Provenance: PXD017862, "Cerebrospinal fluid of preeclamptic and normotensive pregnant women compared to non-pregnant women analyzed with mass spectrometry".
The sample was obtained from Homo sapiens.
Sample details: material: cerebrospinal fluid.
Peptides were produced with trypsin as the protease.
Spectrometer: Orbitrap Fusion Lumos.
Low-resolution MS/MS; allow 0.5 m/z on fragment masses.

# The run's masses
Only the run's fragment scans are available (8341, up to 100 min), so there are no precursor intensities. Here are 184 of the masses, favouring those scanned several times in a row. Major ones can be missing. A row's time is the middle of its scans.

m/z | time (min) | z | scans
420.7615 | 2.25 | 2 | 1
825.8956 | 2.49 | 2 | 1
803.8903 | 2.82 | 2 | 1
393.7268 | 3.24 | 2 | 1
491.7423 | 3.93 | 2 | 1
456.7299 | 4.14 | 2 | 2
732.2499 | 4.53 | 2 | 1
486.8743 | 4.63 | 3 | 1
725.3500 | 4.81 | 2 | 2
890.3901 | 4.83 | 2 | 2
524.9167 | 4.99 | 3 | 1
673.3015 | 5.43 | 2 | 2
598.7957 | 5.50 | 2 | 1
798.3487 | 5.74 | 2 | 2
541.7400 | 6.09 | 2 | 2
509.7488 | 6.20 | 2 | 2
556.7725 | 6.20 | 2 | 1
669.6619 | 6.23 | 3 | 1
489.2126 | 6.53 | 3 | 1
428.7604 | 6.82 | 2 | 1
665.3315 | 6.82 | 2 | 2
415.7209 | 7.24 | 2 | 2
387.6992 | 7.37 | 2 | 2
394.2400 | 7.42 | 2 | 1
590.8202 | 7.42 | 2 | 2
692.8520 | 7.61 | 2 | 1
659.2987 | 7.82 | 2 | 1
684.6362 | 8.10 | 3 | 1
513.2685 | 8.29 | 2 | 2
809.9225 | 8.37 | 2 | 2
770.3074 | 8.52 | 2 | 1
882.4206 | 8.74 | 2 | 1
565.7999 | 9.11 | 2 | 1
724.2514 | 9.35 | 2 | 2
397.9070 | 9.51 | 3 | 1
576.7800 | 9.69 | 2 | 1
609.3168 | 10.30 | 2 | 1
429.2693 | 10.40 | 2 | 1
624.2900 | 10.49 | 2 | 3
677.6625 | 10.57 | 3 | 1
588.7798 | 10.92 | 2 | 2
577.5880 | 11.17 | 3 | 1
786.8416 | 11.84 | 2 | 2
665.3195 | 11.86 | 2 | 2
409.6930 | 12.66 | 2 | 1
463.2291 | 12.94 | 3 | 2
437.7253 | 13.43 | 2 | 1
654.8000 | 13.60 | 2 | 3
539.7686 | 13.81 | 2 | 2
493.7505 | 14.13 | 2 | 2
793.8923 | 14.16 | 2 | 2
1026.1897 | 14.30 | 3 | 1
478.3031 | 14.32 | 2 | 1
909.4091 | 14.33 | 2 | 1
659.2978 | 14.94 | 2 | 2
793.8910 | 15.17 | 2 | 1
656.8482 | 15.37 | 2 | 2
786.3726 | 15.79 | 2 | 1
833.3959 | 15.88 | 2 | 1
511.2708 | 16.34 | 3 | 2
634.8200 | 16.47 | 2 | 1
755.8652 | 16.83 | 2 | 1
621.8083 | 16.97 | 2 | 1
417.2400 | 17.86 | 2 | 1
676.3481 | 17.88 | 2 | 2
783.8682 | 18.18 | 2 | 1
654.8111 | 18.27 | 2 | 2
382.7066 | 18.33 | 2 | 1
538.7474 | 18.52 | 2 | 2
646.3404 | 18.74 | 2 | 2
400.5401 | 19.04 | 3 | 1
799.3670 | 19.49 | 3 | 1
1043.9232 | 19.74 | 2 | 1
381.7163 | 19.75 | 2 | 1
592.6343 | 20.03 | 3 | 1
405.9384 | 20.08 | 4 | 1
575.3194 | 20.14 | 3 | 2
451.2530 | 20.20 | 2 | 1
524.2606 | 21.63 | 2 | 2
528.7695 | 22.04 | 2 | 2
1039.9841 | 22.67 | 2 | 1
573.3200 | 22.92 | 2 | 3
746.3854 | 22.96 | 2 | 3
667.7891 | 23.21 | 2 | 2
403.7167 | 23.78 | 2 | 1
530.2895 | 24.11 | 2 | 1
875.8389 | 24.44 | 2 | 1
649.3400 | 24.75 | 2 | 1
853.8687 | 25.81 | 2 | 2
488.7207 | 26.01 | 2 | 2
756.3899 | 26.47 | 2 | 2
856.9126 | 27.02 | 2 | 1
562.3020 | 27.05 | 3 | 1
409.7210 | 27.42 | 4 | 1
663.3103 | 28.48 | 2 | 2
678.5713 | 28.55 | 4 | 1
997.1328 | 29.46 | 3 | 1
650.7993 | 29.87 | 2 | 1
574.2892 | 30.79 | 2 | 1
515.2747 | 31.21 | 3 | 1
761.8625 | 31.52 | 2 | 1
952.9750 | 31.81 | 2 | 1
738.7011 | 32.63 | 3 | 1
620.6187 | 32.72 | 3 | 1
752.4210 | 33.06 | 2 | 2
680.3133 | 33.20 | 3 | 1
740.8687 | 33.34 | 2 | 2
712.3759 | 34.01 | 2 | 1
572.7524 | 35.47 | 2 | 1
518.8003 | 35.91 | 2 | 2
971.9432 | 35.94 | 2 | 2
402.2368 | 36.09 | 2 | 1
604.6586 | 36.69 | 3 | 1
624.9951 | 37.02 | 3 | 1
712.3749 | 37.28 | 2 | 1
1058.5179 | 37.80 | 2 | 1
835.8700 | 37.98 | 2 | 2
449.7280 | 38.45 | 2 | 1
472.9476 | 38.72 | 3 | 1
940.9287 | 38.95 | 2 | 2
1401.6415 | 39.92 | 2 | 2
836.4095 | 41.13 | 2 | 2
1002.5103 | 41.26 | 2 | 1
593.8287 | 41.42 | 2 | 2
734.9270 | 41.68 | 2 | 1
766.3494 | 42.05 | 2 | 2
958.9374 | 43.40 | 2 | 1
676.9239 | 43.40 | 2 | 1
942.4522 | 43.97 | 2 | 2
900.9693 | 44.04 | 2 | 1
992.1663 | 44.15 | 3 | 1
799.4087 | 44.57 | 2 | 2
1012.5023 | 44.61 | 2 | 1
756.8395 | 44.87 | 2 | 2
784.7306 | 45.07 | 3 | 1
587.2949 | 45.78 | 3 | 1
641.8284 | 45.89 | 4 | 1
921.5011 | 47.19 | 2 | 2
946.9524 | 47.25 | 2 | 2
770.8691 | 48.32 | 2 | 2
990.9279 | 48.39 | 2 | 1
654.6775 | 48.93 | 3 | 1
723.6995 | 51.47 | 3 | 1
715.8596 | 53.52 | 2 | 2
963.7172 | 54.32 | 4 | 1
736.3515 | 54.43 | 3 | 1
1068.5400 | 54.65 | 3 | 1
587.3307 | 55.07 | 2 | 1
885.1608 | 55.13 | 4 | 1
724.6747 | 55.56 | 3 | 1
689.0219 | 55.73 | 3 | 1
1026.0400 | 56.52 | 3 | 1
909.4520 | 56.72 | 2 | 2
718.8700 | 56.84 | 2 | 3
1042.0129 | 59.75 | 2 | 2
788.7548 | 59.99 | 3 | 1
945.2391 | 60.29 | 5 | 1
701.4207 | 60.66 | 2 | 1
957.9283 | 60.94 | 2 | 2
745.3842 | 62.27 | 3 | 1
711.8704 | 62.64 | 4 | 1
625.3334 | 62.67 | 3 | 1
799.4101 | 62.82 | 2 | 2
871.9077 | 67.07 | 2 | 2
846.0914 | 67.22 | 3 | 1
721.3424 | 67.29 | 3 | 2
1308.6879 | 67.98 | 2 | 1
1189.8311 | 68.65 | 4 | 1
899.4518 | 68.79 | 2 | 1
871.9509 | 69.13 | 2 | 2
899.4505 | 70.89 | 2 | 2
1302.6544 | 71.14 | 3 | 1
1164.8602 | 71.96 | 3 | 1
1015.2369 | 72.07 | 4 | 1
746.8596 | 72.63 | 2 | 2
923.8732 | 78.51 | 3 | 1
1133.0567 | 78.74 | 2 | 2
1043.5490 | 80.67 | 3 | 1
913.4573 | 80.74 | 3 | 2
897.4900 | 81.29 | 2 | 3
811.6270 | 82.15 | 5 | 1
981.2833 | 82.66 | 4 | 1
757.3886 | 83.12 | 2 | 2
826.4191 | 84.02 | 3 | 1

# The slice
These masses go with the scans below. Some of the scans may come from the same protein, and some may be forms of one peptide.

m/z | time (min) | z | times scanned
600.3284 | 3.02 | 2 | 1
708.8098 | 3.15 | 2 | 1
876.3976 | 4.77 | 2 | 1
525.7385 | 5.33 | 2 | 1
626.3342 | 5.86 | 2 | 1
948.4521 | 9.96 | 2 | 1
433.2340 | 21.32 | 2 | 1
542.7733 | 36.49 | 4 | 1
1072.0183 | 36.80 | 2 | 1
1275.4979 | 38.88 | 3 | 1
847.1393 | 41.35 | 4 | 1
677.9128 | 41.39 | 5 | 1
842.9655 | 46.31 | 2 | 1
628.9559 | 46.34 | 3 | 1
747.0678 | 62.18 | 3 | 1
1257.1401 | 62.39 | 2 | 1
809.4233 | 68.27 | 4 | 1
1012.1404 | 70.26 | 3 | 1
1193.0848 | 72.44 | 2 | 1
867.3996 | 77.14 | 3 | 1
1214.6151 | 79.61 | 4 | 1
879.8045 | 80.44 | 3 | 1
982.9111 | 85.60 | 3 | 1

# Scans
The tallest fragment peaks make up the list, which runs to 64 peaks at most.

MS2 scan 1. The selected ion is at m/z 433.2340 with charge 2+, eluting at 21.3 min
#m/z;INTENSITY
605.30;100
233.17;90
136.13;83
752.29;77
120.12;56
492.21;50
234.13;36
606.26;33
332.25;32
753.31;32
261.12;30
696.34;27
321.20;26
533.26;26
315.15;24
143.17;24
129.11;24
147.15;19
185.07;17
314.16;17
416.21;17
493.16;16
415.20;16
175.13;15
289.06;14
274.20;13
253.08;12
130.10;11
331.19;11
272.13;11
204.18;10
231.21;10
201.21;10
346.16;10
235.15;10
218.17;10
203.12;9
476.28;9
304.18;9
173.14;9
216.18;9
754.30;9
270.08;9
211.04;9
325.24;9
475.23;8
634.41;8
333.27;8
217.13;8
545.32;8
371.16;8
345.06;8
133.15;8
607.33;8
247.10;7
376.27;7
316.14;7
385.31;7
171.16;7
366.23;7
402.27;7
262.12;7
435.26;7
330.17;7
Best candidate: IFLC[Carbamidomethyl]QGK (prob. 0.95)
Identified fragments: 147.15 = y(1), 204.18 = y(2), 332.25 = y(3), 492.21 = y(4), 605.30 = y(5), 752.29 = y(6), 261.12 = b(2), 129.11 = y(1)-H2O, 314.16 = y(3)-H2O, 315.15 = y(3)-NH3, 475.23 = y(4)-NH3, 233.17 = a(2), 346.16 = a(3), 120.12 = imm F, 493.16 = y(4) M+1, 606.26 = y(5) M+1, 753.31 = y(6) M+1

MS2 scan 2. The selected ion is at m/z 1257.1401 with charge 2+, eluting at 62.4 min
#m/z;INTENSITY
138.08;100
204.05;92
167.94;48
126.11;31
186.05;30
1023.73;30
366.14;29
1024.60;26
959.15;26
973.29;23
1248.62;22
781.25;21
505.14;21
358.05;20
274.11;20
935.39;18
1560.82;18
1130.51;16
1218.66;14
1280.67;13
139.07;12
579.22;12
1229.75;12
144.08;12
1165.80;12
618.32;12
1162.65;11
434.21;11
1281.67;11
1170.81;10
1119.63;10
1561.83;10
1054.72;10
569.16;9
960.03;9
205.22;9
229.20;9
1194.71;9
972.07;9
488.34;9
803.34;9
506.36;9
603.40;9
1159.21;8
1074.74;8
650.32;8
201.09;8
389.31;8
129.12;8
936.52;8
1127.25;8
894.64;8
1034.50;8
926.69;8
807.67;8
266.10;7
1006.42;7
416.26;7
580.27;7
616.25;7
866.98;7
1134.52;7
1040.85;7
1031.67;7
Best candidate: DIEFIYTAPSSAVC[Carbamidomethyl]GVSLDVGGKK (prob. 0.90)
Identified fragments: 389.31 = y(4), 488.34 = y(5), 603.40 = y(6), 803.34 = y(8), 1119.63 = y(11), 1218.66 = y(12), 1560.82 = y(16), 866.98 = y(18)²⁺, 229.20 = b(2), 358.05 = b(3), 505.14 = b(4), 618.32 = b(5), 781.25 = b(6), 129.12 = y(1)-H2O, 935.39 = b(8)-H2O, 201.09 = a(2), 936.52 = b(8)-H2O M+1, 1561.83 = y(16) M+1

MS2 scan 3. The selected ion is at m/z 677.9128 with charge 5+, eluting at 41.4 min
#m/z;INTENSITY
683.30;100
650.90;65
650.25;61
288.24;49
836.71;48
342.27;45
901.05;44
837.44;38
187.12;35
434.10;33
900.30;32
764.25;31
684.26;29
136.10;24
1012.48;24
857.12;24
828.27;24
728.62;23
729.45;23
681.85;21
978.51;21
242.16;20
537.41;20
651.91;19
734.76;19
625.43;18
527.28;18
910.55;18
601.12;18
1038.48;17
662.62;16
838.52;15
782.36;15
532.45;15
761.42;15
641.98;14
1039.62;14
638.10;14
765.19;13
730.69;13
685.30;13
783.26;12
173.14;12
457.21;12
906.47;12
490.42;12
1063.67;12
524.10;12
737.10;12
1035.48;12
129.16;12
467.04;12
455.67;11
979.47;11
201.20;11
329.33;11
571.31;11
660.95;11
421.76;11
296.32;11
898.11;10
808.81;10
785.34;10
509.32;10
Best candidate: NPDEDPRGPWC[Carbamidomethyl]YVSGEAGVPEKRPC[Carbamidomethyl]EDLR (prob. 0.99)
Identified fragments: 288.24 = y(2), 532.45 = y(4), 537.41 = y(8)²⁺, 728.62 = y(12)²⁺, 764.25 = y(13)²⁺, 900.30 = y(16)²⁺, 571.31 = b(5), 978.51 = b(9), 837.44 = b(14)²⁺, 650.25 = b(6)-H2O or y(10)²⁺, 828.27 = y(14)²⁺ or b(14)-H2O²⁺, 857.12 = y(15)²⁺ or b(15)-H2O²⁺, 136.10 = imm Y, 979.47 = b(9) M+1

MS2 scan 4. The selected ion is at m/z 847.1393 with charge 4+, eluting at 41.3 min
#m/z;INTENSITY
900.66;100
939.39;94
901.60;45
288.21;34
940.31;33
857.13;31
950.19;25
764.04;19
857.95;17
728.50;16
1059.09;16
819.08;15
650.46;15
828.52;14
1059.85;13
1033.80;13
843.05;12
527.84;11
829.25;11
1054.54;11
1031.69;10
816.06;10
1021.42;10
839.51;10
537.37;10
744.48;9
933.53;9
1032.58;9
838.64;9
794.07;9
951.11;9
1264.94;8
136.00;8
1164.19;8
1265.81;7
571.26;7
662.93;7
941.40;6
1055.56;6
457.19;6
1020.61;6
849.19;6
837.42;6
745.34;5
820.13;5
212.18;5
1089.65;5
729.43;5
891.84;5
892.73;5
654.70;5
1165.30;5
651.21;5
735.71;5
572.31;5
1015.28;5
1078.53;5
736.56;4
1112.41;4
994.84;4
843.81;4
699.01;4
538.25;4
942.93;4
The same neutral mass as scan 3, in a different charge state and at about the same time. Recurring here: scan 3's b(5), b(14)²⁺, y(2), y(8)²⁺, y(12)²⁺, y(13)²⁺ and y(16)²⁺.
Best candidate: NPDEDPRGPWC[Carbamidomethyl]YVSGEAGVPEKRPC[Carbamidomethyl]EDLR (prob. 0.99)
Identified fragments: 288.21 = y(2), 537.37 = y(8)²⁺, 650.46 = y(10)²⁺, 728.50 = y(12)²⁺, 764.04 = y(13)²⁺, 857.13 = y(15)²⁺, 900.66 = y(16)²⁺, 950.19 = y(17)²⁺, 1031.69 = y(18)²⁺, 939.39 = y(24)³⁺, 1020.61 = y(26)³⁺, 1059.09 = y(27)³⁺, 212.18 = b(2), 571.26 = b(5), 662.93 = b(11)²⁺, 744.48 = b(12)²⁺, 794.07 = b(13)²⁺, 837.42 = b(14)²⁺, 1033.80 = b(27)³⁺, 651.21 = b(6)-NH3, 828.52 = y(14)²⁺ or b(14)-H2O²⁺, 136.00 = imm Y

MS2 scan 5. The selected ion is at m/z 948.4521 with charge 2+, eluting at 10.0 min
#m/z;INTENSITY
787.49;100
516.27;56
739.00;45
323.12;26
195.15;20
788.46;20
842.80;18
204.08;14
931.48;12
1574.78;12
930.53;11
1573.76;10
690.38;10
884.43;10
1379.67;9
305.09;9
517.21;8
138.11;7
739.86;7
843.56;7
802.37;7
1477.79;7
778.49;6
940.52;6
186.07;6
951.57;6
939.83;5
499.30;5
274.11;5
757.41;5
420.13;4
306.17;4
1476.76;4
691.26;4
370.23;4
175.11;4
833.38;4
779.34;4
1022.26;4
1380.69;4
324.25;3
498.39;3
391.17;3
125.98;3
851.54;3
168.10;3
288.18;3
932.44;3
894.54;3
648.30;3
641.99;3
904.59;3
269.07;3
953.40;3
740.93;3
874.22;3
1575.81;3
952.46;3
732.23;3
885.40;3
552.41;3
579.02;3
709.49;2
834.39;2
Best candidate: GHQPPPEMAGHSLASSHR (prob. 0.99)
Identified fragments: 175.11 = y(1), 757.41 = y(7), 894.54 = y(8), 951.57 = y(9), 641.99 = y(12)²⁺, 1379.67 = y(13), 690.38 = y(13)²⁺, 1476.76 = y(14), 739.00 = y(14)²⁺, 1573.76 = y(15), 787.49 = y(15)²⁺, 851.54 = y(16)²⁺, 195.15 = b(2), 323.12 = b(3), 420.13 = b(4), 517.21 = b(5), 305.09 = b(3)-H2O, 499.30 = b(5)-H2O, 952.46 = y(9) M+1, 1380.69 = y(13) M+1, 1574.78 = y(15) M+1

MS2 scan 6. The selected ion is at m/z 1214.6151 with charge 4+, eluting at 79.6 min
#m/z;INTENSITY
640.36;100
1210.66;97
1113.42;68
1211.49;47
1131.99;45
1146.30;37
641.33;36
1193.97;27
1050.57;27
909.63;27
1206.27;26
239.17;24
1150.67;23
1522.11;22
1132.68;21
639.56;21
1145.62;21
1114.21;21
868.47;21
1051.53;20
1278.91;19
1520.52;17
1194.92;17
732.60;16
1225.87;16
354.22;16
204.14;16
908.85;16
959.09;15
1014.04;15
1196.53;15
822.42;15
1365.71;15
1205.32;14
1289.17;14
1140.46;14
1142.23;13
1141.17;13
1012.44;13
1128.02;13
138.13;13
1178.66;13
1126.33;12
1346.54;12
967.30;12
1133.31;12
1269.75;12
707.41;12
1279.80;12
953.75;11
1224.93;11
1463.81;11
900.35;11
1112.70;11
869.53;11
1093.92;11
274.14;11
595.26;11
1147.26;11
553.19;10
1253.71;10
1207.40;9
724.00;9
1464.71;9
Best candidate: not identified

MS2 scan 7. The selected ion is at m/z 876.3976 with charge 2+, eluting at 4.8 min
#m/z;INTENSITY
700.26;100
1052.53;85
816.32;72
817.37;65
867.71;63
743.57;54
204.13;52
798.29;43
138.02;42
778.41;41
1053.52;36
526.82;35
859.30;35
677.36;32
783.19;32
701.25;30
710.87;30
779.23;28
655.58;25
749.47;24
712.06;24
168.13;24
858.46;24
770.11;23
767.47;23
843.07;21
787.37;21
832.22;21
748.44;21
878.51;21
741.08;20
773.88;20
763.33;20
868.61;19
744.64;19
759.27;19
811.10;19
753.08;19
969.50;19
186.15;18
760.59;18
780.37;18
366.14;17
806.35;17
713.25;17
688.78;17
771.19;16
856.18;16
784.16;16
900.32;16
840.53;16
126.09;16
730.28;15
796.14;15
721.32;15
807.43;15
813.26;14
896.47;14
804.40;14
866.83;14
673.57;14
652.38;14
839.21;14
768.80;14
Best candidate: VTSC[Carbamidomethyl]HDPGDVEHSRR (prob. 0.90)
Identified fragments: 783.19 = y(6), 1052.53 = y(9), 526.82 = y(9)²⁺, 700.26 = b(6), 969.50 = b(9), 867.71 = precursor-H2O²⁺, 701.25 = b(6) M+1, 784.16 = y(6) M+1, 1053.52 = y(9) M+1

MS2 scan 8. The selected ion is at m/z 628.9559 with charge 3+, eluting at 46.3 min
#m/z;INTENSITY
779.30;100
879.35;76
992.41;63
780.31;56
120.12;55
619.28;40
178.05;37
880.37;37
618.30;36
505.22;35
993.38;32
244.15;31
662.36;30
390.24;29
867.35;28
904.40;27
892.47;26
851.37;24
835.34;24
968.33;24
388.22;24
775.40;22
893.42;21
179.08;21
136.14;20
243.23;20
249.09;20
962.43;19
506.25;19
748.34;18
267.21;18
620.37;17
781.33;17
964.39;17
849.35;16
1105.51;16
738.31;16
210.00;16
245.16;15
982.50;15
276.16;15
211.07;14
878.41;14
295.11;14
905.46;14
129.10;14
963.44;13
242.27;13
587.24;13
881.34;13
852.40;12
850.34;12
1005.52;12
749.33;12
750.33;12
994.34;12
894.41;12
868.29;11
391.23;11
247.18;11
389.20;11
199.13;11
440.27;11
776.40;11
Best candidate: QTTAM[Oxidation]VMRGNC[Carbamidomethyl]SFHTK (prob. 0.30); QTTAMVM[Oxidation]RGNC[Carbamidomethyl]SFHTK (prob. 0.15)
Localization is not certain.
Identified fragments, taking the likeliest candidate: 619.28 = y(5), 879.35 = y(15)²⁺, 992.41 = b(9), 129.10 = y(1)-H2O, 390.24 = y(6)²⁺ or b(7)²⁺, 779.30 = y(6) or b(7), 120.12 = imm F, 620.37 = y(5) M+1, 993.38 = b(9) M+1

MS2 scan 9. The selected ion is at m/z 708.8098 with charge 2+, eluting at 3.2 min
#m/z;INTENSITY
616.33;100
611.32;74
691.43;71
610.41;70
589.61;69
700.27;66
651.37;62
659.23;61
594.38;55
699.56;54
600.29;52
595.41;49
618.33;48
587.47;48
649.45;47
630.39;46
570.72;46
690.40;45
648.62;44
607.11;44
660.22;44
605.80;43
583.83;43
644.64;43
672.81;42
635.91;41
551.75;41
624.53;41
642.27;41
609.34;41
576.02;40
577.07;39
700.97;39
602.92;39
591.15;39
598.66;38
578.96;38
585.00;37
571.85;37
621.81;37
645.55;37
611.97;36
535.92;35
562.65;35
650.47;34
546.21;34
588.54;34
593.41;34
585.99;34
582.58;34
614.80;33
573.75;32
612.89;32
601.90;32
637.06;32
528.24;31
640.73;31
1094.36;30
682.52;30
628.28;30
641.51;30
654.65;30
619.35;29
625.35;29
Best candidate: KGHC[Carbamidomethyl]QDINEC[Carbamidomethyl]R (prob. 0.99)
Identified fragments: 691.43 = y(5), 1094.36 = y(8), 611.32 = b(5)

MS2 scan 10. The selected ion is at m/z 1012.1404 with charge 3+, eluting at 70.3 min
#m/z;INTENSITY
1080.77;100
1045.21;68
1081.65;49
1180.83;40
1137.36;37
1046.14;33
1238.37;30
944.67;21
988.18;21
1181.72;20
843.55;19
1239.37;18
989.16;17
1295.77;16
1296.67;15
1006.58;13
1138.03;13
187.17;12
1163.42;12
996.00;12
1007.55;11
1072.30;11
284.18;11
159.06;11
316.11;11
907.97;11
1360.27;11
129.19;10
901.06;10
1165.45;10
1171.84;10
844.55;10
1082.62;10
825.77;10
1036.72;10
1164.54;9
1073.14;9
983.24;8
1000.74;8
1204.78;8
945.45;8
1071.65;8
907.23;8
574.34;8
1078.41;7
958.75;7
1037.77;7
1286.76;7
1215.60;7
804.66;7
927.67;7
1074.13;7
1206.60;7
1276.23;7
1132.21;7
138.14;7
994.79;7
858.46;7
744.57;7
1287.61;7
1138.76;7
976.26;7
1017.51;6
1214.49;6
Best candidate: DAEEDDSLANSSDLLKELLETGDNRER (prob. 0.99)
Identified fragments: 574.34 = y(4), 976.26 = y(8), 901.06 = y(15)²⁺, 944.67 = y(16)²⁺, 988.18 = y(17)²⁺, 1045.21 = y(18)²⁺, 1080.77 = y(19)²⁺, 1137.36 = y(20)²⁺, 1180.83 = y(21)²⁺, 1238.37 = y(22)²⁺, 825.77 = y(22)³⁺, 1295.77 = y(23)²⁺, 1360.27 = y(24)²⁺, 907.23 = y(24)³⁺, 187.17 = b(2), 316.11 = b(3), 1171.84 = y(21)-H2O²⁺, 1286.76 = y(23)-H2O²⁺, 907.97 = b(17)-H2O²⁺, 159.06 = a(2), 843.55 = y(14)²⁺ or b(16)-H2O²⁺

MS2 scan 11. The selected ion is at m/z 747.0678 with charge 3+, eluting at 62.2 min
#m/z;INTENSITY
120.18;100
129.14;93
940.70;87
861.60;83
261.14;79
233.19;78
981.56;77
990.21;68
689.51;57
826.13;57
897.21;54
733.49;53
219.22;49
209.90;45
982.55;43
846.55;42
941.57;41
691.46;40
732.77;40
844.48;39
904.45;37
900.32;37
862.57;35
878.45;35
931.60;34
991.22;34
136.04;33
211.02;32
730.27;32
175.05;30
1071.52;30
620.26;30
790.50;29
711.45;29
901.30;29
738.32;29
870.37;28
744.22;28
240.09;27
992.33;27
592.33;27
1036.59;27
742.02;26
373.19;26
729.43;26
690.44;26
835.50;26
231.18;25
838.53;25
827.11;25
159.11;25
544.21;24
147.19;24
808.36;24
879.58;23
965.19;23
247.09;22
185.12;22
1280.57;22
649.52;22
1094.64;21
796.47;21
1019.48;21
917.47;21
Best candidate: FIVSAAADSPWLHVQEITVR (prob. 0.99)
Identified fragments: 175.05 = y(1), 373.19 = y(6)²⁺, 844.48 = y(7), 981.56 = y(8), 1094.64 = y(9), 1280.57 = y(10), 689.51 = y(11)²⁺, 732.77 = y(12)²⁺, 790.50 = y(13)²⁺, 826.13 = y(14)²⁺, 861.60 = y(15)²⁺, 897.21 = y(16)²⁺, 940.70 = y(17)²⁺, 990.21 = y(18)²⁺, 261.14 = b(2), 233.19 = a(2), 120.18 = imm F, 159.11 = imm W, 982.55 = y(8) M+1

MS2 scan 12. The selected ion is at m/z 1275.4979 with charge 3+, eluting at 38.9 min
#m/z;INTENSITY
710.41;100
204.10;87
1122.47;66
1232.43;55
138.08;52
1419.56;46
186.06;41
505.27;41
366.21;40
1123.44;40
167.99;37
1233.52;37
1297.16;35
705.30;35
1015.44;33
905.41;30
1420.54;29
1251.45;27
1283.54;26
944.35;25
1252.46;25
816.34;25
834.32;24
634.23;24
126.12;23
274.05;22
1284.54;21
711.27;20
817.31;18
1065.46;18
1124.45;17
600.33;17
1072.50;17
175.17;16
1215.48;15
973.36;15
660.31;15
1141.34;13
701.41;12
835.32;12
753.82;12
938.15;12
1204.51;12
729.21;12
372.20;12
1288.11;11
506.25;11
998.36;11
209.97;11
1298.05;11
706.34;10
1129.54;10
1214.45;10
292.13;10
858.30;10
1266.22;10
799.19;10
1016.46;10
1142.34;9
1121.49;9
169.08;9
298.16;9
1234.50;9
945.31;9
Best candidate: C[Carbamidomethyl]PGC[Carbamidomethyl]GQGVQAGC[Carbamidomethyl]PGGC[Carbamidomethyl]VEEEDGGSPAEGC[Carbamidomethyl]AEAEGC[Carbamidomethyl]LR (prob. 0.90)
Identified fragments: 175.17 = y(1), 505.27 = y(4), 634.23 = y(5), 705.30 = y(6), 834.32 = y(7), 905.41 = y(8), 1065.46 = y(9), 1122.47 = y(10), 1251.45 = y(11), 1419.56 = y(13), 710.41 = y(13)²⁺, 753.82 = y(14)²⁺, 1297.16 = y(25)²⁺, 660.31 = b(6), 944.35 = b(9), 1015.44 = b(10), 1072.50 = b(11), 1232.43 = b(12), 799.19 = b(8)-NH3, 998.36 = b(10)-NH3, 1214.45 = b(12)-H2O, 1215.48 = b(12)-NH3, 816.34 = b(8) or y(7)-H2O, 506.25 = y(4) M+1, 706.34 = y(6) M+1, 835.32 = y(7) M+1, 945.31 = b(9) M+1, 1016.46 = b(10) M+1, 1123.44 = y(10) M+1, 1233.52 = b(12) M+1, 1252.46 = y(11) M+1, 1420.54 = y(13) M+1

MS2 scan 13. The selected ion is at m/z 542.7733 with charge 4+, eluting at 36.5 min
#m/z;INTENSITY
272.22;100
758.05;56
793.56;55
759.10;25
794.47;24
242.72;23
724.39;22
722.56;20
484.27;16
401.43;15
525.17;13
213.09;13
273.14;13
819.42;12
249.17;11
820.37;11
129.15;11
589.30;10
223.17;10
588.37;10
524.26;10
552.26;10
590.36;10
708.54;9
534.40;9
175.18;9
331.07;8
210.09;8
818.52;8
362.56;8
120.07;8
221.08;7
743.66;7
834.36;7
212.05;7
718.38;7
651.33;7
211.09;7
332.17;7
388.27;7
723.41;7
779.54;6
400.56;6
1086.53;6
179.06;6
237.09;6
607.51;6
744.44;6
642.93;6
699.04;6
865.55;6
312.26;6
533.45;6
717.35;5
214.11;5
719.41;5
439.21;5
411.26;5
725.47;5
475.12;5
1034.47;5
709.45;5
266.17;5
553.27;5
Best candidate: VAMHLVC[Carbamidomethyl]PSRYEAAVPDPR (prob. 0.99)
Identified fragments: 175.18 = y(1), 272.22 = y(2), 484.27 = y(4), 242.72 = y(4)²⁺, 865.55 = y(15)²⁺, 439.21 = b(4), 552.26 = b(5), 651.33 = b(6), 722.56 = b(12)²⁺, 758.05 = b(13)²⁺, 793.56 = b(14)²⁺, 534.40 = b(5)-H2O, 411.26 = a(4), 524.26 = a(5), 553.27 = b(5) M+1

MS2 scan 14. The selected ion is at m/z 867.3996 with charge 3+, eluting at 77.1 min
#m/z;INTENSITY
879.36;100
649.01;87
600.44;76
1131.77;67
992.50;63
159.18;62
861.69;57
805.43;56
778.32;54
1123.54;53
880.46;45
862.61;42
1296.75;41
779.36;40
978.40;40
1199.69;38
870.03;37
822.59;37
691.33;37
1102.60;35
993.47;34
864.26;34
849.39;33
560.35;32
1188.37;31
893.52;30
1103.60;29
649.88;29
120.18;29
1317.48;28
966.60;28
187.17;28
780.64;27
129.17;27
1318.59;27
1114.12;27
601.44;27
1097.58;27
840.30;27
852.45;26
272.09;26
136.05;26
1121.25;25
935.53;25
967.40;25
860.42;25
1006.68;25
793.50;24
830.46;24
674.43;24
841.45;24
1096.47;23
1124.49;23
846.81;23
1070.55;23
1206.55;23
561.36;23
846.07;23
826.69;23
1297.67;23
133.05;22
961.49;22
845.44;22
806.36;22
Best candidate: GESVTVTMDNVGTWMLTSMNSSPR (prob. 0.90)
Identified fragments: 272.09 = y(2), 560.35 = y(5), 691.33 = y(6), 778.32 = y(7), 879.36 = y(8), 992.50 = y(9), 1123.54 = y(10), 187.17 = b(2), 674.43 = b(7), 805.43 = b(8), 852.45 = b(16)-H2O²⁺, 159.18 = imm W, 806.36 = b(8) M+1, 880.46 = y(8) M+1, 993.47 = y(9) M+1, 1124.49 = y(10) M+1

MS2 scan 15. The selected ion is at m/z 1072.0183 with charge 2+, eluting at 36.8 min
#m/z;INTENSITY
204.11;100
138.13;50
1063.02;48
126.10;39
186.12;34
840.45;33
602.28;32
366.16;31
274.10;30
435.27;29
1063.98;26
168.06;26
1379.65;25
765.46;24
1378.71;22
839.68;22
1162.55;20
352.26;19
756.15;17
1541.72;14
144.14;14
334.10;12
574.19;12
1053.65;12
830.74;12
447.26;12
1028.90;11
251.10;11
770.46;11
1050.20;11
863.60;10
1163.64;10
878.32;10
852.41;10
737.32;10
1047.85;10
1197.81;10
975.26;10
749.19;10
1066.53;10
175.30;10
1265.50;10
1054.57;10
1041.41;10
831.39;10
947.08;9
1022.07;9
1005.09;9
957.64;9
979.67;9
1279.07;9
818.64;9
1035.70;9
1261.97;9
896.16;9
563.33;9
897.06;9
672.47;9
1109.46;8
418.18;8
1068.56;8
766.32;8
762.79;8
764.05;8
Best candidate: SYTIHYSEQGVEWKPYR (prob. 0.99)
Identified fragments: 435.27 = y(3), 563.33 = y(4), 1162.55 = y(9), 1378.71 = y(11), 1541.72 = y(12), 947.08 = y(15)²⁺, 251.10 = b(2), 352.26 = b(3), 602.28 = b(5), 765.46 = b(6), 852.41 = b(7), 1109.46 = b(9), 1265.50 = b(11), 334.10 = b(3)-H2O, 447.26 = b(4)-H2O, 737.32 = a(6), 1063.02 = precursor-H2O²⁺, 766.32 = b(6) M+1, 1163.64 = y(9) M+1

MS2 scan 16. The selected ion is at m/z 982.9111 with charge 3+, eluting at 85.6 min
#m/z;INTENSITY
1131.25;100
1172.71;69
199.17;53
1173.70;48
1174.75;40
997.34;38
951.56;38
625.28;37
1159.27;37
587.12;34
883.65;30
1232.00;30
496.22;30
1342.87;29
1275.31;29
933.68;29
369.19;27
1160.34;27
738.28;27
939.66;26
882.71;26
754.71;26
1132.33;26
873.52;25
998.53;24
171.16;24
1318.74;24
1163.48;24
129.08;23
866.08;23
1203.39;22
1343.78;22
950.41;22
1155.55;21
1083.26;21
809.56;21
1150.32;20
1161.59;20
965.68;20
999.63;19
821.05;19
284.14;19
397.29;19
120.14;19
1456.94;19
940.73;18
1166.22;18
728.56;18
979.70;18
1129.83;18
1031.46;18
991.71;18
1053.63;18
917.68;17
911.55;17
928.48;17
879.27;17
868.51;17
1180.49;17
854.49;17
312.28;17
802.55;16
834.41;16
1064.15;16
Best candidate: VVLSSGSGPGLDLPLVLGLPLQLKLSMSR (prob. 0.90)
Identified fragments: 834.41 = y(7), 1172.71 = y(10), 587.12 = y(10)²⁺, 1342.87 = y(12), 728.56 = y(13)²⁺, 939.66 = y(17)²⁺, 997.34 = y(18)²⁺, 1053.63 = y(19)²⁺, 1159.27 = y(22)²⁺, 1318.74 = y(26)²⁺, 199.17 = b(2), 312.28 = b(3), 1150.32 = y(22)-H2O²⁺, 171.16 = a(2), 284.14 = a(3), 879.27 = b(19)-H2O²⁺ or y(26)³⁺, 1173.70 = y(10) M+1, 1343.78 = y(12) M+1

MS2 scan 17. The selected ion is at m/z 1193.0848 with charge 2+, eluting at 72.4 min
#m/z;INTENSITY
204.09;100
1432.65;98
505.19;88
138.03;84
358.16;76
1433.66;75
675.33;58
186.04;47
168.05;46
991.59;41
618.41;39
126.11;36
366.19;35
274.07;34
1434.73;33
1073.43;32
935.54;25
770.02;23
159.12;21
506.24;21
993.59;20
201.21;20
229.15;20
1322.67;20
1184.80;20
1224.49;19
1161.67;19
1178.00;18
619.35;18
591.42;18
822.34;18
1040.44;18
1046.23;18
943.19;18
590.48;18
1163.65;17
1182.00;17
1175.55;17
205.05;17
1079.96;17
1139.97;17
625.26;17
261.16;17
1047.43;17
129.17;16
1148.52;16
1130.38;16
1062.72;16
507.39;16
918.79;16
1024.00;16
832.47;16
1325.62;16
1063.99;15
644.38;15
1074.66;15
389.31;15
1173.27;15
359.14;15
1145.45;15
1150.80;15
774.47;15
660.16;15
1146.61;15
Against scan 2, this peptide measures about 128.11 Da lighter. The peaks in common include that scan's b(2), b(3), b(4) and b(5). Shifted by that mass: that scan's y(4) to 261.16 (y(3) here), y(8) to 675.33 (y(7) here), y(11) to 991.59 (y(10) here), y(16) to 1432.65 (y(15) here).
Best candidate: DIEFIYTAPSSAVC[Carbamidomethyl]GVSLDVGGK (prob. 0.99)
Identified fragments: 204.09 = y(2), 261.16 = y(3), 675.33 = y(7), 774.47 = y(8), 991.59 = y(10), 1161.67 = y(12), 625.26 = y(13)²⁺, 1432.65 = y(15), 229.15 = b(2), 358.16 = b(3), 505.19 = b(4), 618.41 = b(5), 1224.49 = b(11), 129.17 = y(1)-H2O, 186.04 = y(2)-H2O, 935.54 = b(8)-H2O, 201.21 = a(2), 359.14 = b(3) M+1, 506.24 = b(4) M+1, 619.35 = b(5) M+1, 1433.66 = y(15) M+1

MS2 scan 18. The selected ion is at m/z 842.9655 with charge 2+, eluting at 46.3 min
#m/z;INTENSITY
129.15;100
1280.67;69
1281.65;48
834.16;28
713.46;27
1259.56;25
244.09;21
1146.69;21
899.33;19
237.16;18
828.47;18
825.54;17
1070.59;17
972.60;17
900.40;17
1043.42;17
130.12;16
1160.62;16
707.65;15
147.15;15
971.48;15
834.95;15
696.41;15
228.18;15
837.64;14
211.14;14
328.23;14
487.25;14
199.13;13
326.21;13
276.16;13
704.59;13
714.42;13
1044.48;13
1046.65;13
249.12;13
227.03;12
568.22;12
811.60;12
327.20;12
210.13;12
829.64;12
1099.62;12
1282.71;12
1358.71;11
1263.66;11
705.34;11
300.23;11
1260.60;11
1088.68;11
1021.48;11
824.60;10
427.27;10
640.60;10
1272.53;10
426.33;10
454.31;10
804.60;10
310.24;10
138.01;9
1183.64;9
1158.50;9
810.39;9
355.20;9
Best candidate: unknown

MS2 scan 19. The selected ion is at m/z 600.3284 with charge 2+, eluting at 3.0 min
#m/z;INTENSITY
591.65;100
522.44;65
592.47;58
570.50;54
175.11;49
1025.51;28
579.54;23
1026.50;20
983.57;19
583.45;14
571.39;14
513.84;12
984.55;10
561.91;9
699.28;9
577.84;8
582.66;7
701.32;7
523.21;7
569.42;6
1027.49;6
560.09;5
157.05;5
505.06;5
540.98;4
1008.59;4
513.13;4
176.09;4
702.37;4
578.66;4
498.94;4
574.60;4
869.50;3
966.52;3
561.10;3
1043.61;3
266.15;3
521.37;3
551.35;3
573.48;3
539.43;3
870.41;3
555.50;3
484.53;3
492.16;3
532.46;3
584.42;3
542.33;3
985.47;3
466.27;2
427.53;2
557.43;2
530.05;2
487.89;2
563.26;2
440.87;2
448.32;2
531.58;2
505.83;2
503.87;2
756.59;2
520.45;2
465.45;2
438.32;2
Best candidate: RLHYANNRR (prob. 0.85)
Identified fragments: 175.11 = y(1), 1043.61 = y(8), 522.44 = y(8)²⁺, 570.50 = b(4), 869.50 = b(7), 1025.51 = b(8), 157.05 = y(1)-H2O, 1008.59 = b(8)-NH3, 591.65 = precursor-H2O²⁺, 571.39 = b(4) M+1, 1026.50 = b(8) M+1

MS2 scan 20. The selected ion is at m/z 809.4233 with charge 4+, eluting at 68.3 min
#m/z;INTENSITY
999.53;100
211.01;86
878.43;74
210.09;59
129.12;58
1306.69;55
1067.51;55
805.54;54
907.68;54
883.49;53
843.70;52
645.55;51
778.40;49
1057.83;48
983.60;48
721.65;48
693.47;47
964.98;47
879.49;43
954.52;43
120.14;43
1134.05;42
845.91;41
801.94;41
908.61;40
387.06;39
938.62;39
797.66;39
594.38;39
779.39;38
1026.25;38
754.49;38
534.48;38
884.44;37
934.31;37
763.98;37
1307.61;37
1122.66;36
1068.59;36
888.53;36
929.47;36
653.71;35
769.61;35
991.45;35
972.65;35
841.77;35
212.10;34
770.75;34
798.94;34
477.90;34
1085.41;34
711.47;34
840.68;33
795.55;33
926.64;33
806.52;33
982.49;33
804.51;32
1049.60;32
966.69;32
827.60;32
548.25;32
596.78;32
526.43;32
Best candidate: MSHNKLQDIPYNIFNLPNIVELSVGHNK (prob. 0.90)
Identified fragments: 754.49 = y(7), 883.49 = y(8), 982.49 = y(9), 1306.69 = y(12), 711.47 = b(6), 477.90 = b(8)²⁺, 1067.51 = b(9), 534.48 = b(9)²⁺, 721.65 = b(12)²⁺, 964.98 = b(16)²⁺, 129.12 = y(1)-H2O, 954.52 = b(8) or y(17)²⁺, 120.14 = imm F, 884.44 = y(8) M+1, 1068.59 = b(9) M+1, 1307.61 = y(12) M+1

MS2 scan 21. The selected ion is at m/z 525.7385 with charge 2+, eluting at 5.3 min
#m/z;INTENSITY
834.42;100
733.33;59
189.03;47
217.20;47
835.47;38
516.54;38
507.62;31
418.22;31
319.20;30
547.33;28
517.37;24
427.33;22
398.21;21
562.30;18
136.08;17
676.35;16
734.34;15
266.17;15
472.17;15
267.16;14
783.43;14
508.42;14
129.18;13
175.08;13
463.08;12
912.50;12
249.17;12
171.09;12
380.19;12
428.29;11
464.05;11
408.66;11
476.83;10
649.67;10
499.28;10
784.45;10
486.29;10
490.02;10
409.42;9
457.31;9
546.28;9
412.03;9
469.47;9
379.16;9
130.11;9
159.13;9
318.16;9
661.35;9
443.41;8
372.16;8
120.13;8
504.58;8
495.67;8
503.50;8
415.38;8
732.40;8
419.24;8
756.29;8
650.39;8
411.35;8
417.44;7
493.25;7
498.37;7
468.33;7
Best candidate: SETGEEVGSR (prob. 0.99)
Identified fragments: 175.08 = y(1), 319.20 = y(3), 418.22 = y(4), 547.33 = y(5), 676.35 = y(6), 733.33 = y(7), 834.42 = y(8), 217.20 = b(2), 318.16 = b(3), 732.40 = b(7), 486.29 = b(5)-H2O, 189.03 = a(2), 516.54 = precursor-H2O²⁺, 419.24 = y(4) M+1, 734.34 = y(7) M+1, 835.47 = y(8) M+1

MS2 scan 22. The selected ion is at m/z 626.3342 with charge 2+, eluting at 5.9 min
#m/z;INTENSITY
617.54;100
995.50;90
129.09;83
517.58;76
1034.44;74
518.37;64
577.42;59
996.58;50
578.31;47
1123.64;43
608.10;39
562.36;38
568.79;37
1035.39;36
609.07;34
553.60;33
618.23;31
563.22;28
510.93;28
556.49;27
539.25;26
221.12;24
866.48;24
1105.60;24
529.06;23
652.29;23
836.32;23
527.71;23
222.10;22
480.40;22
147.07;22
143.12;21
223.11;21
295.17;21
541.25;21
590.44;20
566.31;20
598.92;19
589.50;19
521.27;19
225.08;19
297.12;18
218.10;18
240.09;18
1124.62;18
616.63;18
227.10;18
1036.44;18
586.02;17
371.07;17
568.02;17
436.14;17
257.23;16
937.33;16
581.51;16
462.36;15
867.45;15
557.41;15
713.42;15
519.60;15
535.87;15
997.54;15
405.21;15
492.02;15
Best candidate: KKETILCSSDK (prob. 0.99)
Identified fragments: 147.07 = y(1), 436.14 = y(4), 539.25 = y(5), 652.29 = y(6), 866.48 = y(8), 995.50 = y(9), 1123.64 = y(10), 562.36 = y(10)²⁺, 257.23 = b(2), 713.42 = b(6), 1105.60 = b(10), 129.09 = y(1)-H2O, 521.27 = y(5)-H2O, 553.60 = b(10)²⁺ or y(10)-H2O²⁺, 617.54 = precursor-H2O²⁺, 867.45 = y(8) M+1, 996.58 = y(9) M+1, 1124.62 = y(10) M+1

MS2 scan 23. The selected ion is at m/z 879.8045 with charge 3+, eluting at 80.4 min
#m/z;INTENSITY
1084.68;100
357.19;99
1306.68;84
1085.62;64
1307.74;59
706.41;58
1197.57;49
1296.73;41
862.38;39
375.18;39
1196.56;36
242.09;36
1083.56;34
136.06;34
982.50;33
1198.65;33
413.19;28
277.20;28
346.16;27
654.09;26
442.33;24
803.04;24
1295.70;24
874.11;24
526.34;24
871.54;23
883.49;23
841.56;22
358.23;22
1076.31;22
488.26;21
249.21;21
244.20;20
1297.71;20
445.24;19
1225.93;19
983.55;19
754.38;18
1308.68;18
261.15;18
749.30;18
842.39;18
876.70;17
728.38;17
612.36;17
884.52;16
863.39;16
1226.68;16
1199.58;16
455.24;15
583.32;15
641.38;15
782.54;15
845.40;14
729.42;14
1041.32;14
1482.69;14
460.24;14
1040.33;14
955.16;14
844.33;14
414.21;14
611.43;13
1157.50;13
Against scan 20, this peptide measures about 597.27 Da lighter. Recurring here: scan 20's y(7), y(8), y(9) and y(12).
Best candidate: LQDIPYNIFNLPNIVELSVGHNK (prob. 0.99)
Identified fragments: 261.15 = y(2), 455.24 = y(4), 641.38 = y(6), 754.38 = y(7), 883.49 = y(8), 982.50 = y(9), 1306.68 = y(12), 654.09 = y(12)²⁺, 1084.68 = y(19)²⁺, 242.09 = b(2), 357.19 = b(3), 844.33 = b(7), 244.20 = y(2)-NH3, 442.33 = y(8)²⁺ or a(4), 874.11 = precursor-H2O³⁺, 136.06 = imm Y, 358.23 = b(3) M+1, 884.52 = y(8) M+1, 983.55 = y(9) M+1, 1307.74 = y(12) M+1

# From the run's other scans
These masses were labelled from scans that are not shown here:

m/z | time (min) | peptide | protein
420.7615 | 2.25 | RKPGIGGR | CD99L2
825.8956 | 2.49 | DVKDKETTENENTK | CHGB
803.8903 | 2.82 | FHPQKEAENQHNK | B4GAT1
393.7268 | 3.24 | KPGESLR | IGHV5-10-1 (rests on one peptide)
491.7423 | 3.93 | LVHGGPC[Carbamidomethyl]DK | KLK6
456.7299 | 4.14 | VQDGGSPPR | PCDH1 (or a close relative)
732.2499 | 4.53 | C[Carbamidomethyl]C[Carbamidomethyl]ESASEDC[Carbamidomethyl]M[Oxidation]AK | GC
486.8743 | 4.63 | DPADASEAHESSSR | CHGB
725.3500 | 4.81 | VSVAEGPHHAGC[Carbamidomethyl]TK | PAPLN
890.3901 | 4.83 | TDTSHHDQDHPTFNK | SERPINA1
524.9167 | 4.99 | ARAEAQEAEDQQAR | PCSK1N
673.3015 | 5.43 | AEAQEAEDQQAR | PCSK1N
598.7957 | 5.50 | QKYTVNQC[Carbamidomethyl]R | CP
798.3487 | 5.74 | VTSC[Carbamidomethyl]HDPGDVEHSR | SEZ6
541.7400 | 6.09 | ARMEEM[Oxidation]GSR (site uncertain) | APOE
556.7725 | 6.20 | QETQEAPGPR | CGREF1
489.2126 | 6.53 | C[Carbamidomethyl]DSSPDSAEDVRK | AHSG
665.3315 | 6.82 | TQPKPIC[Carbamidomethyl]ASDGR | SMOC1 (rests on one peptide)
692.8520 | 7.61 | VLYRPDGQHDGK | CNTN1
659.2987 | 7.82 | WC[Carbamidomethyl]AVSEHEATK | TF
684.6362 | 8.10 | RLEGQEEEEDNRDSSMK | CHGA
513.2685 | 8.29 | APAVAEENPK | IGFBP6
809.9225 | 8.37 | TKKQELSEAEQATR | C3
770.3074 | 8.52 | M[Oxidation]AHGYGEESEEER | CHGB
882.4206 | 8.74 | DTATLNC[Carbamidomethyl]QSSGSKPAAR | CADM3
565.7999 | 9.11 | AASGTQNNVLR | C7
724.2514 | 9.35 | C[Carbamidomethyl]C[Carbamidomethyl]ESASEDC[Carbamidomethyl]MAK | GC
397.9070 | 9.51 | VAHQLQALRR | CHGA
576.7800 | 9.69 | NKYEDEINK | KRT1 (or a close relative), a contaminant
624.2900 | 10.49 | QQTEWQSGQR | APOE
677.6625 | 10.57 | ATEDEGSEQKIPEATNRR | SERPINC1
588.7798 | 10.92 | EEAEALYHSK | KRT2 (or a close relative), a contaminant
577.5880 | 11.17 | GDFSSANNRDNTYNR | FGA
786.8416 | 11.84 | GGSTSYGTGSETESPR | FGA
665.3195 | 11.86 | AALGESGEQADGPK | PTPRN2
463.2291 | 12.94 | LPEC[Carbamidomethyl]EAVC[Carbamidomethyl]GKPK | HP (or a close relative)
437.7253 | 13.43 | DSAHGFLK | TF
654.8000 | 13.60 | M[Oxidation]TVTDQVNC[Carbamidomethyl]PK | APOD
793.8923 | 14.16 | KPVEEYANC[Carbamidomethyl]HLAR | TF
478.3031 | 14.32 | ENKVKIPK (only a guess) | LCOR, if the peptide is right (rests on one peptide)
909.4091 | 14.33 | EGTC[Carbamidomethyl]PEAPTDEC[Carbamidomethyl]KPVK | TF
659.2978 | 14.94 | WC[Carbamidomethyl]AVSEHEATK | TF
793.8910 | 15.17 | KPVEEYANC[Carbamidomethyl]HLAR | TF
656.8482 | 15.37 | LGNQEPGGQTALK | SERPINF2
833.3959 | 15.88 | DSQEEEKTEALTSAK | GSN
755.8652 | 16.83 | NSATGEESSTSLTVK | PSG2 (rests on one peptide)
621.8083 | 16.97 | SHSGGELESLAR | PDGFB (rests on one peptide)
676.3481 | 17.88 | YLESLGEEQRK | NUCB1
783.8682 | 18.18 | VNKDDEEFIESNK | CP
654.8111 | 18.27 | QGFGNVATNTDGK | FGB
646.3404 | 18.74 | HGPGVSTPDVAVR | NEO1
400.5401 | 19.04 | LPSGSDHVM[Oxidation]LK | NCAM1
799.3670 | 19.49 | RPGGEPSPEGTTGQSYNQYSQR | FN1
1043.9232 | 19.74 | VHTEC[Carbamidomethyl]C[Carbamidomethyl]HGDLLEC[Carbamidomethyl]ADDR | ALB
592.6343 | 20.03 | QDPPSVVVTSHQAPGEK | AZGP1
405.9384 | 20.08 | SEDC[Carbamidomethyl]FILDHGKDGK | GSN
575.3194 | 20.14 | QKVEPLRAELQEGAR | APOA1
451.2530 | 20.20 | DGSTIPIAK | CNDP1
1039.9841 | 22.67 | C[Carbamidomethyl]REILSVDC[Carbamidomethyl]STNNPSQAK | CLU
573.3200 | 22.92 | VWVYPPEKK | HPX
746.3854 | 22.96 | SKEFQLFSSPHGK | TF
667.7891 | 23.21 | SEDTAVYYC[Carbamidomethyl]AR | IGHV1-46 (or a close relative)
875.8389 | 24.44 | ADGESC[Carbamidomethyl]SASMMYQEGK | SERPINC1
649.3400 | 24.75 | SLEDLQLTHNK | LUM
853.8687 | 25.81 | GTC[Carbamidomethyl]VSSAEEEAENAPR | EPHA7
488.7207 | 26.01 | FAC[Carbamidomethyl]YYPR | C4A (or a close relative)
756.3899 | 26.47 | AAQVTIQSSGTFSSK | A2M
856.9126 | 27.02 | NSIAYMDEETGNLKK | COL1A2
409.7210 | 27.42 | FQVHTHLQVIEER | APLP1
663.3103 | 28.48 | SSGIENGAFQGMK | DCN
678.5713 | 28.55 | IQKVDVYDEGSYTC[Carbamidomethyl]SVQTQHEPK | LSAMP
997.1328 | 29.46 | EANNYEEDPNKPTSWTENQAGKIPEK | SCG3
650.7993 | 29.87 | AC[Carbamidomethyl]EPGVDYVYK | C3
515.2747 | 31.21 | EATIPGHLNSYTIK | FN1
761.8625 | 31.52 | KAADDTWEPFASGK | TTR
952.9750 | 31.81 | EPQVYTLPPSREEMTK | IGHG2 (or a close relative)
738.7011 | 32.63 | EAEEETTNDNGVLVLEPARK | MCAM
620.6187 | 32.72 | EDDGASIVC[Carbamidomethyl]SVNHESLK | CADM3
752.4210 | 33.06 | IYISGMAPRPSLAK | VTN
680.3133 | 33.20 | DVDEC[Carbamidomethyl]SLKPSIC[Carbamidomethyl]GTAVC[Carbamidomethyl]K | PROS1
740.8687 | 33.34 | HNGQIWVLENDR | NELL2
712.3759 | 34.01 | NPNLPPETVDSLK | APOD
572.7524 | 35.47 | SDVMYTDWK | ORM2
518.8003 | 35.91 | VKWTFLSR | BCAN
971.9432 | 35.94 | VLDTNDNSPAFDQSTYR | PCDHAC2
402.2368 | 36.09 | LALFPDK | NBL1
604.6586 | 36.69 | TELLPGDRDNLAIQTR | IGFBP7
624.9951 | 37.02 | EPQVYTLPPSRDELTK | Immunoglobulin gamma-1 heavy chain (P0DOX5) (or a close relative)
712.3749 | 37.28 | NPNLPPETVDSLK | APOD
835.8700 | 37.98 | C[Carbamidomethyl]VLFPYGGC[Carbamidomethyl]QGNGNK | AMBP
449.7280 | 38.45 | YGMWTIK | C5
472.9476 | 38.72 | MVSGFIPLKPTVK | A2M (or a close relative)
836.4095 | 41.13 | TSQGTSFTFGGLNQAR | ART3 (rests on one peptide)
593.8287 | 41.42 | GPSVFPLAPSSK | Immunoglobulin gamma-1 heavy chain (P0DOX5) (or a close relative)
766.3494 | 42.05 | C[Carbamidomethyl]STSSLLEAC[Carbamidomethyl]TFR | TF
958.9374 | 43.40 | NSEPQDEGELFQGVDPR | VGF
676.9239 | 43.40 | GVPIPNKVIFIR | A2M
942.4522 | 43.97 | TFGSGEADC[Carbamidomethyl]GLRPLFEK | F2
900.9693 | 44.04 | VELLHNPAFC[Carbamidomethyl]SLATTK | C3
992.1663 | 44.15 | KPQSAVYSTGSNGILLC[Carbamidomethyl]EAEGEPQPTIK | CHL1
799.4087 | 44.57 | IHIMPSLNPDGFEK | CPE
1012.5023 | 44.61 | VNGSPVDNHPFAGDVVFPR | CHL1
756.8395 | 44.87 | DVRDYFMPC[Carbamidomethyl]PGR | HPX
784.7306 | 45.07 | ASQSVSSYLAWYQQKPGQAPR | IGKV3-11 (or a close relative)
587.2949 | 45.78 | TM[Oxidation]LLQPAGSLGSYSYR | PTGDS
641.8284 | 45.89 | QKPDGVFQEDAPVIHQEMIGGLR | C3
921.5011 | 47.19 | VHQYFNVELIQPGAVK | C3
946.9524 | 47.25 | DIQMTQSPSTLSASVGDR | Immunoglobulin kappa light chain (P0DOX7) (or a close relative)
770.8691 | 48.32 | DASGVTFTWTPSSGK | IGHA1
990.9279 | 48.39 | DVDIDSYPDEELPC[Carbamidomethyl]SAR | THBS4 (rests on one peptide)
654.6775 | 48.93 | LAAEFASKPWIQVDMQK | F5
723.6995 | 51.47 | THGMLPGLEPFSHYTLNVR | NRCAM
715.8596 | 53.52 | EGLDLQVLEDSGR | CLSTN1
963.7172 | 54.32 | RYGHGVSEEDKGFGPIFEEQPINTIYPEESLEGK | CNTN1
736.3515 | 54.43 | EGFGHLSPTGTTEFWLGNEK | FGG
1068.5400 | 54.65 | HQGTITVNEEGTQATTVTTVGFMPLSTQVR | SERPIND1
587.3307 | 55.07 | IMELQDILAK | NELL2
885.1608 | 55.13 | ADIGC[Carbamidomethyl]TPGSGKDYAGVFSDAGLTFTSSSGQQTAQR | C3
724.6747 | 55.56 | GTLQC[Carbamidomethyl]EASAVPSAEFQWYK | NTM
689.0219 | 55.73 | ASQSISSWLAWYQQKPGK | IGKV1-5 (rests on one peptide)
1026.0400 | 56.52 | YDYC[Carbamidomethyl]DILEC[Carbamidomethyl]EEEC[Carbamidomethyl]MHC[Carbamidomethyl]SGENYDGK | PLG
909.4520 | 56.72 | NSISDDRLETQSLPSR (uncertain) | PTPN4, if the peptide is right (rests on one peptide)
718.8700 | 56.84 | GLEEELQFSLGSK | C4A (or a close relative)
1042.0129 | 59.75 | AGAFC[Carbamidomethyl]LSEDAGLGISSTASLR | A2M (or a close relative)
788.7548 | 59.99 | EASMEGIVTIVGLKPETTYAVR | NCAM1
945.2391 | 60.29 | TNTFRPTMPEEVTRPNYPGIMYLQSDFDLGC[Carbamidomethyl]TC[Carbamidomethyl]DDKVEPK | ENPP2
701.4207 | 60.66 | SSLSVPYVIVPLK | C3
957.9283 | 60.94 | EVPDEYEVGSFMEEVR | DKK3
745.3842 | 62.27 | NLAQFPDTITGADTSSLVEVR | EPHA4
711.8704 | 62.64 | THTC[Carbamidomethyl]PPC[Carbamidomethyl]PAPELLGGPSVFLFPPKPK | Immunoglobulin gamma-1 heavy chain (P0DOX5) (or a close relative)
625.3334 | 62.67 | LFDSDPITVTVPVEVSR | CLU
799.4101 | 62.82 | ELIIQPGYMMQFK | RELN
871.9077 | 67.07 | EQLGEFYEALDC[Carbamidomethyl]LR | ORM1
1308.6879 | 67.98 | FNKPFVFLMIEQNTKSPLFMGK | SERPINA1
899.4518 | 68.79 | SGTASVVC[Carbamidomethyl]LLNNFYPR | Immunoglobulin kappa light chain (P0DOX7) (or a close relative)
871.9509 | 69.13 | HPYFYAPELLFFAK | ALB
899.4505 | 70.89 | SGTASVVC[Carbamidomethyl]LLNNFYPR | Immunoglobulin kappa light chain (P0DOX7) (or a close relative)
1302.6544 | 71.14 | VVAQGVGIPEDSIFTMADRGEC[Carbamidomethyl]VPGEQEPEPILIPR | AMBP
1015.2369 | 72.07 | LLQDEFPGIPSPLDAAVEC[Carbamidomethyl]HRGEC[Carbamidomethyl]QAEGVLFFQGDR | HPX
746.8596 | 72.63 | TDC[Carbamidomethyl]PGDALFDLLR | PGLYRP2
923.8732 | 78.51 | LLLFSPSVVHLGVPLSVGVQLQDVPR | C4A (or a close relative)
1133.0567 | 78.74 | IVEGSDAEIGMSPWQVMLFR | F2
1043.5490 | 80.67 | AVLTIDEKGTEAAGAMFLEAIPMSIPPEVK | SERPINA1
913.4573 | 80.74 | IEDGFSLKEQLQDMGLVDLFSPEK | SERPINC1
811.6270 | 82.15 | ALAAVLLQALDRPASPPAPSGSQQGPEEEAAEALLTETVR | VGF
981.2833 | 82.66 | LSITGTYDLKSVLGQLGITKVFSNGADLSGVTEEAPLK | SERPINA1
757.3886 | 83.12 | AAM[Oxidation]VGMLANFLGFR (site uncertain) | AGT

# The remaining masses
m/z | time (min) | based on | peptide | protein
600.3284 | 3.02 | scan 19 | RLHYANNRR | ENPP2
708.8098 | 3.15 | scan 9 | KGHC[Carbamidomethyl]QDINEC[Carbamidomethyl]R | LTBP2
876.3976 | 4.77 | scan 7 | VTSC[Carbamidomethyl]HDPGDVEHSRR | SEZ6
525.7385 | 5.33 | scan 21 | SETGEEVGSR | ZP2
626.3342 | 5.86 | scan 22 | KKETILCSSDK | CLSTN1
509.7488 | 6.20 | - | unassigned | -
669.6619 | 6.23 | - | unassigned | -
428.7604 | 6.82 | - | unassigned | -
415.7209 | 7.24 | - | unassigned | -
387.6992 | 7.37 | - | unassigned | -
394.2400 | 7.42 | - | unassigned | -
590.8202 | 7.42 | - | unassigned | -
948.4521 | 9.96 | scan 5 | GHQPPPEMAGHSLASSHR | CLSTN3
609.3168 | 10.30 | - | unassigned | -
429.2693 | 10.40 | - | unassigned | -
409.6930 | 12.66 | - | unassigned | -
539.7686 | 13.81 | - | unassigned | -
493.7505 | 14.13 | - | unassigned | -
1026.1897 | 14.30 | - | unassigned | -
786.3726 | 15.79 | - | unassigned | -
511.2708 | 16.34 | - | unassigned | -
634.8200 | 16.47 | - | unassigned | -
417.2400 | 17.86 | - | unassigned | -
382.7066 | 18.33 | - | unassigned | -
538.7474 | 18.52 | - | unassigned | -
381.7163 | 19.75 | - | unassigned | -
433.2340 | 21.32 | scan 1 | IFLC[Carbamidomethyl]QGK | MCAM
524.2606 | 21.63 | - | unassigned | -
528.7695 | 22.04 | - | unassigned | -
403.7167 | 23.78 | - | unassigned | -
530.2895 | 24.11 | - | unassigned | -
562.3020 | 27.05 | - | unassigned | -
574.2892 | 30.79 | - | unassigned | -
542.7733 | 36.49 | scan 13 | VAMHLVC[Carbamidomethyl]PSRYEAAVPDPR | B4GAT1
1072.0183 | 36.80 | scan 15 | SYTIHYSEQGVEWKPYR | F5
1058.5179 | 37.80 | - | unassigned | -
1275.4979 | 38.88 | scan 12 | C[Carbamidomethyl]PGC[Carbamidomethyl]GQGVQAGC[Carbamidomethyl]PGGC[Carbamidomethyl]VEEEDGGSPAEGC[Carbamidomethyl]AEAEGC[Carbamidomethyl]LR | IGFBP6
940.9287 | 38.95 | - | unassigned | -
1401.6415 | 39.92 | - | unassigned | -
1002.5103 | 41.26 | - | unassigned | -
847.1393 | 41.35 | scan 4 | NPDEDPRGPWC[Carbamidomethyl]YVSGEAGVPEKRPC[Carbamidomethyl]EDLR | PIK3IP1
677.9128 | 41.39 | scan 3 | NPDEDPRGPWC[Carbamidomethyl]YVSGEAGVPEKRPC[Carbamidomethyl]EDLR | PIK3IP1
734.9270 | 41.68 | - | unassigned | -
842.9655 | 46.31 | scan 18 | unassigned | -
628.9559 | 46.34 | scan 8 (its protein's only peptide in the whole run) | QTTAM[Oxidation]VMRGNC[Carbamidomethyl]SFHTK (only a guess) | SPPL2C, if the peptide is right (rests on one peptide)
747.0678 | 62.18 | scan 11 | FIVSAAADSPWLHVQEITVR | FSTL4
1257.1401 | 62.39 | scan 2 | DIEFIYTAPSSAVC[Carbamidomethyl]GVSLDVGGKK | TIMP2
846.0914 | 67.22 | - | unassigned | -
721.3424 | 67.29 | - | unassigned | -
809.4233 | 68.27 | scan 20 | MSHNKLQDIPYNIFNLPNIVELSVGHNK | OMD
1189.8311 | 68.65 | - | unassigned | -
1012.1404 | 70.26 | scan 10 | DAEEDDSLANSSDLLKELLETGDNRER | PENK
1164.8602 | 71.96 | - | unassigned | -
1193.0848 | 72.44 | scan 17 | DIEFIYTAPSSAVC[Carbamidomethyl]GVSLDVGGK | TIMP2
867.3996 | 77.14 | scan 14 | GESVTVTMDNVGTWMLTSMNSSPR | F5
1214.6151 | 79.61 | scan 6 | unassigned | -
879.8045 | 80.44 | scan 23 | LQDIPYNIFNLPNIVELSVGHNK | OMD
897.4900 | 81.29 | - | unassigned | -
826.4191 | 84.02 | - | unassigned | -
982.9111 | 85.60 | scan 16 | VVLSSGSGPGLDLPLVLGLPLQLKLSMSR | SHBG

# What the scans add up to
- Scans 2 and 17: 2 peptides of Metalloproteinase inhibitor 2 (TIMP2, P16035). These scans cover residues 85-108 of its 220 residues.
- Scans 14 and 15: 2 peptides of Coagulation factor V (F5, P12259). These scans cover residues 648-671 and 2152-2168 of its 2224 residues.
- Scans 20 and 23: 2 peptides of Osteomodulin (OMD, Q99983). These scans cover residues 264-291 of its 421 residues.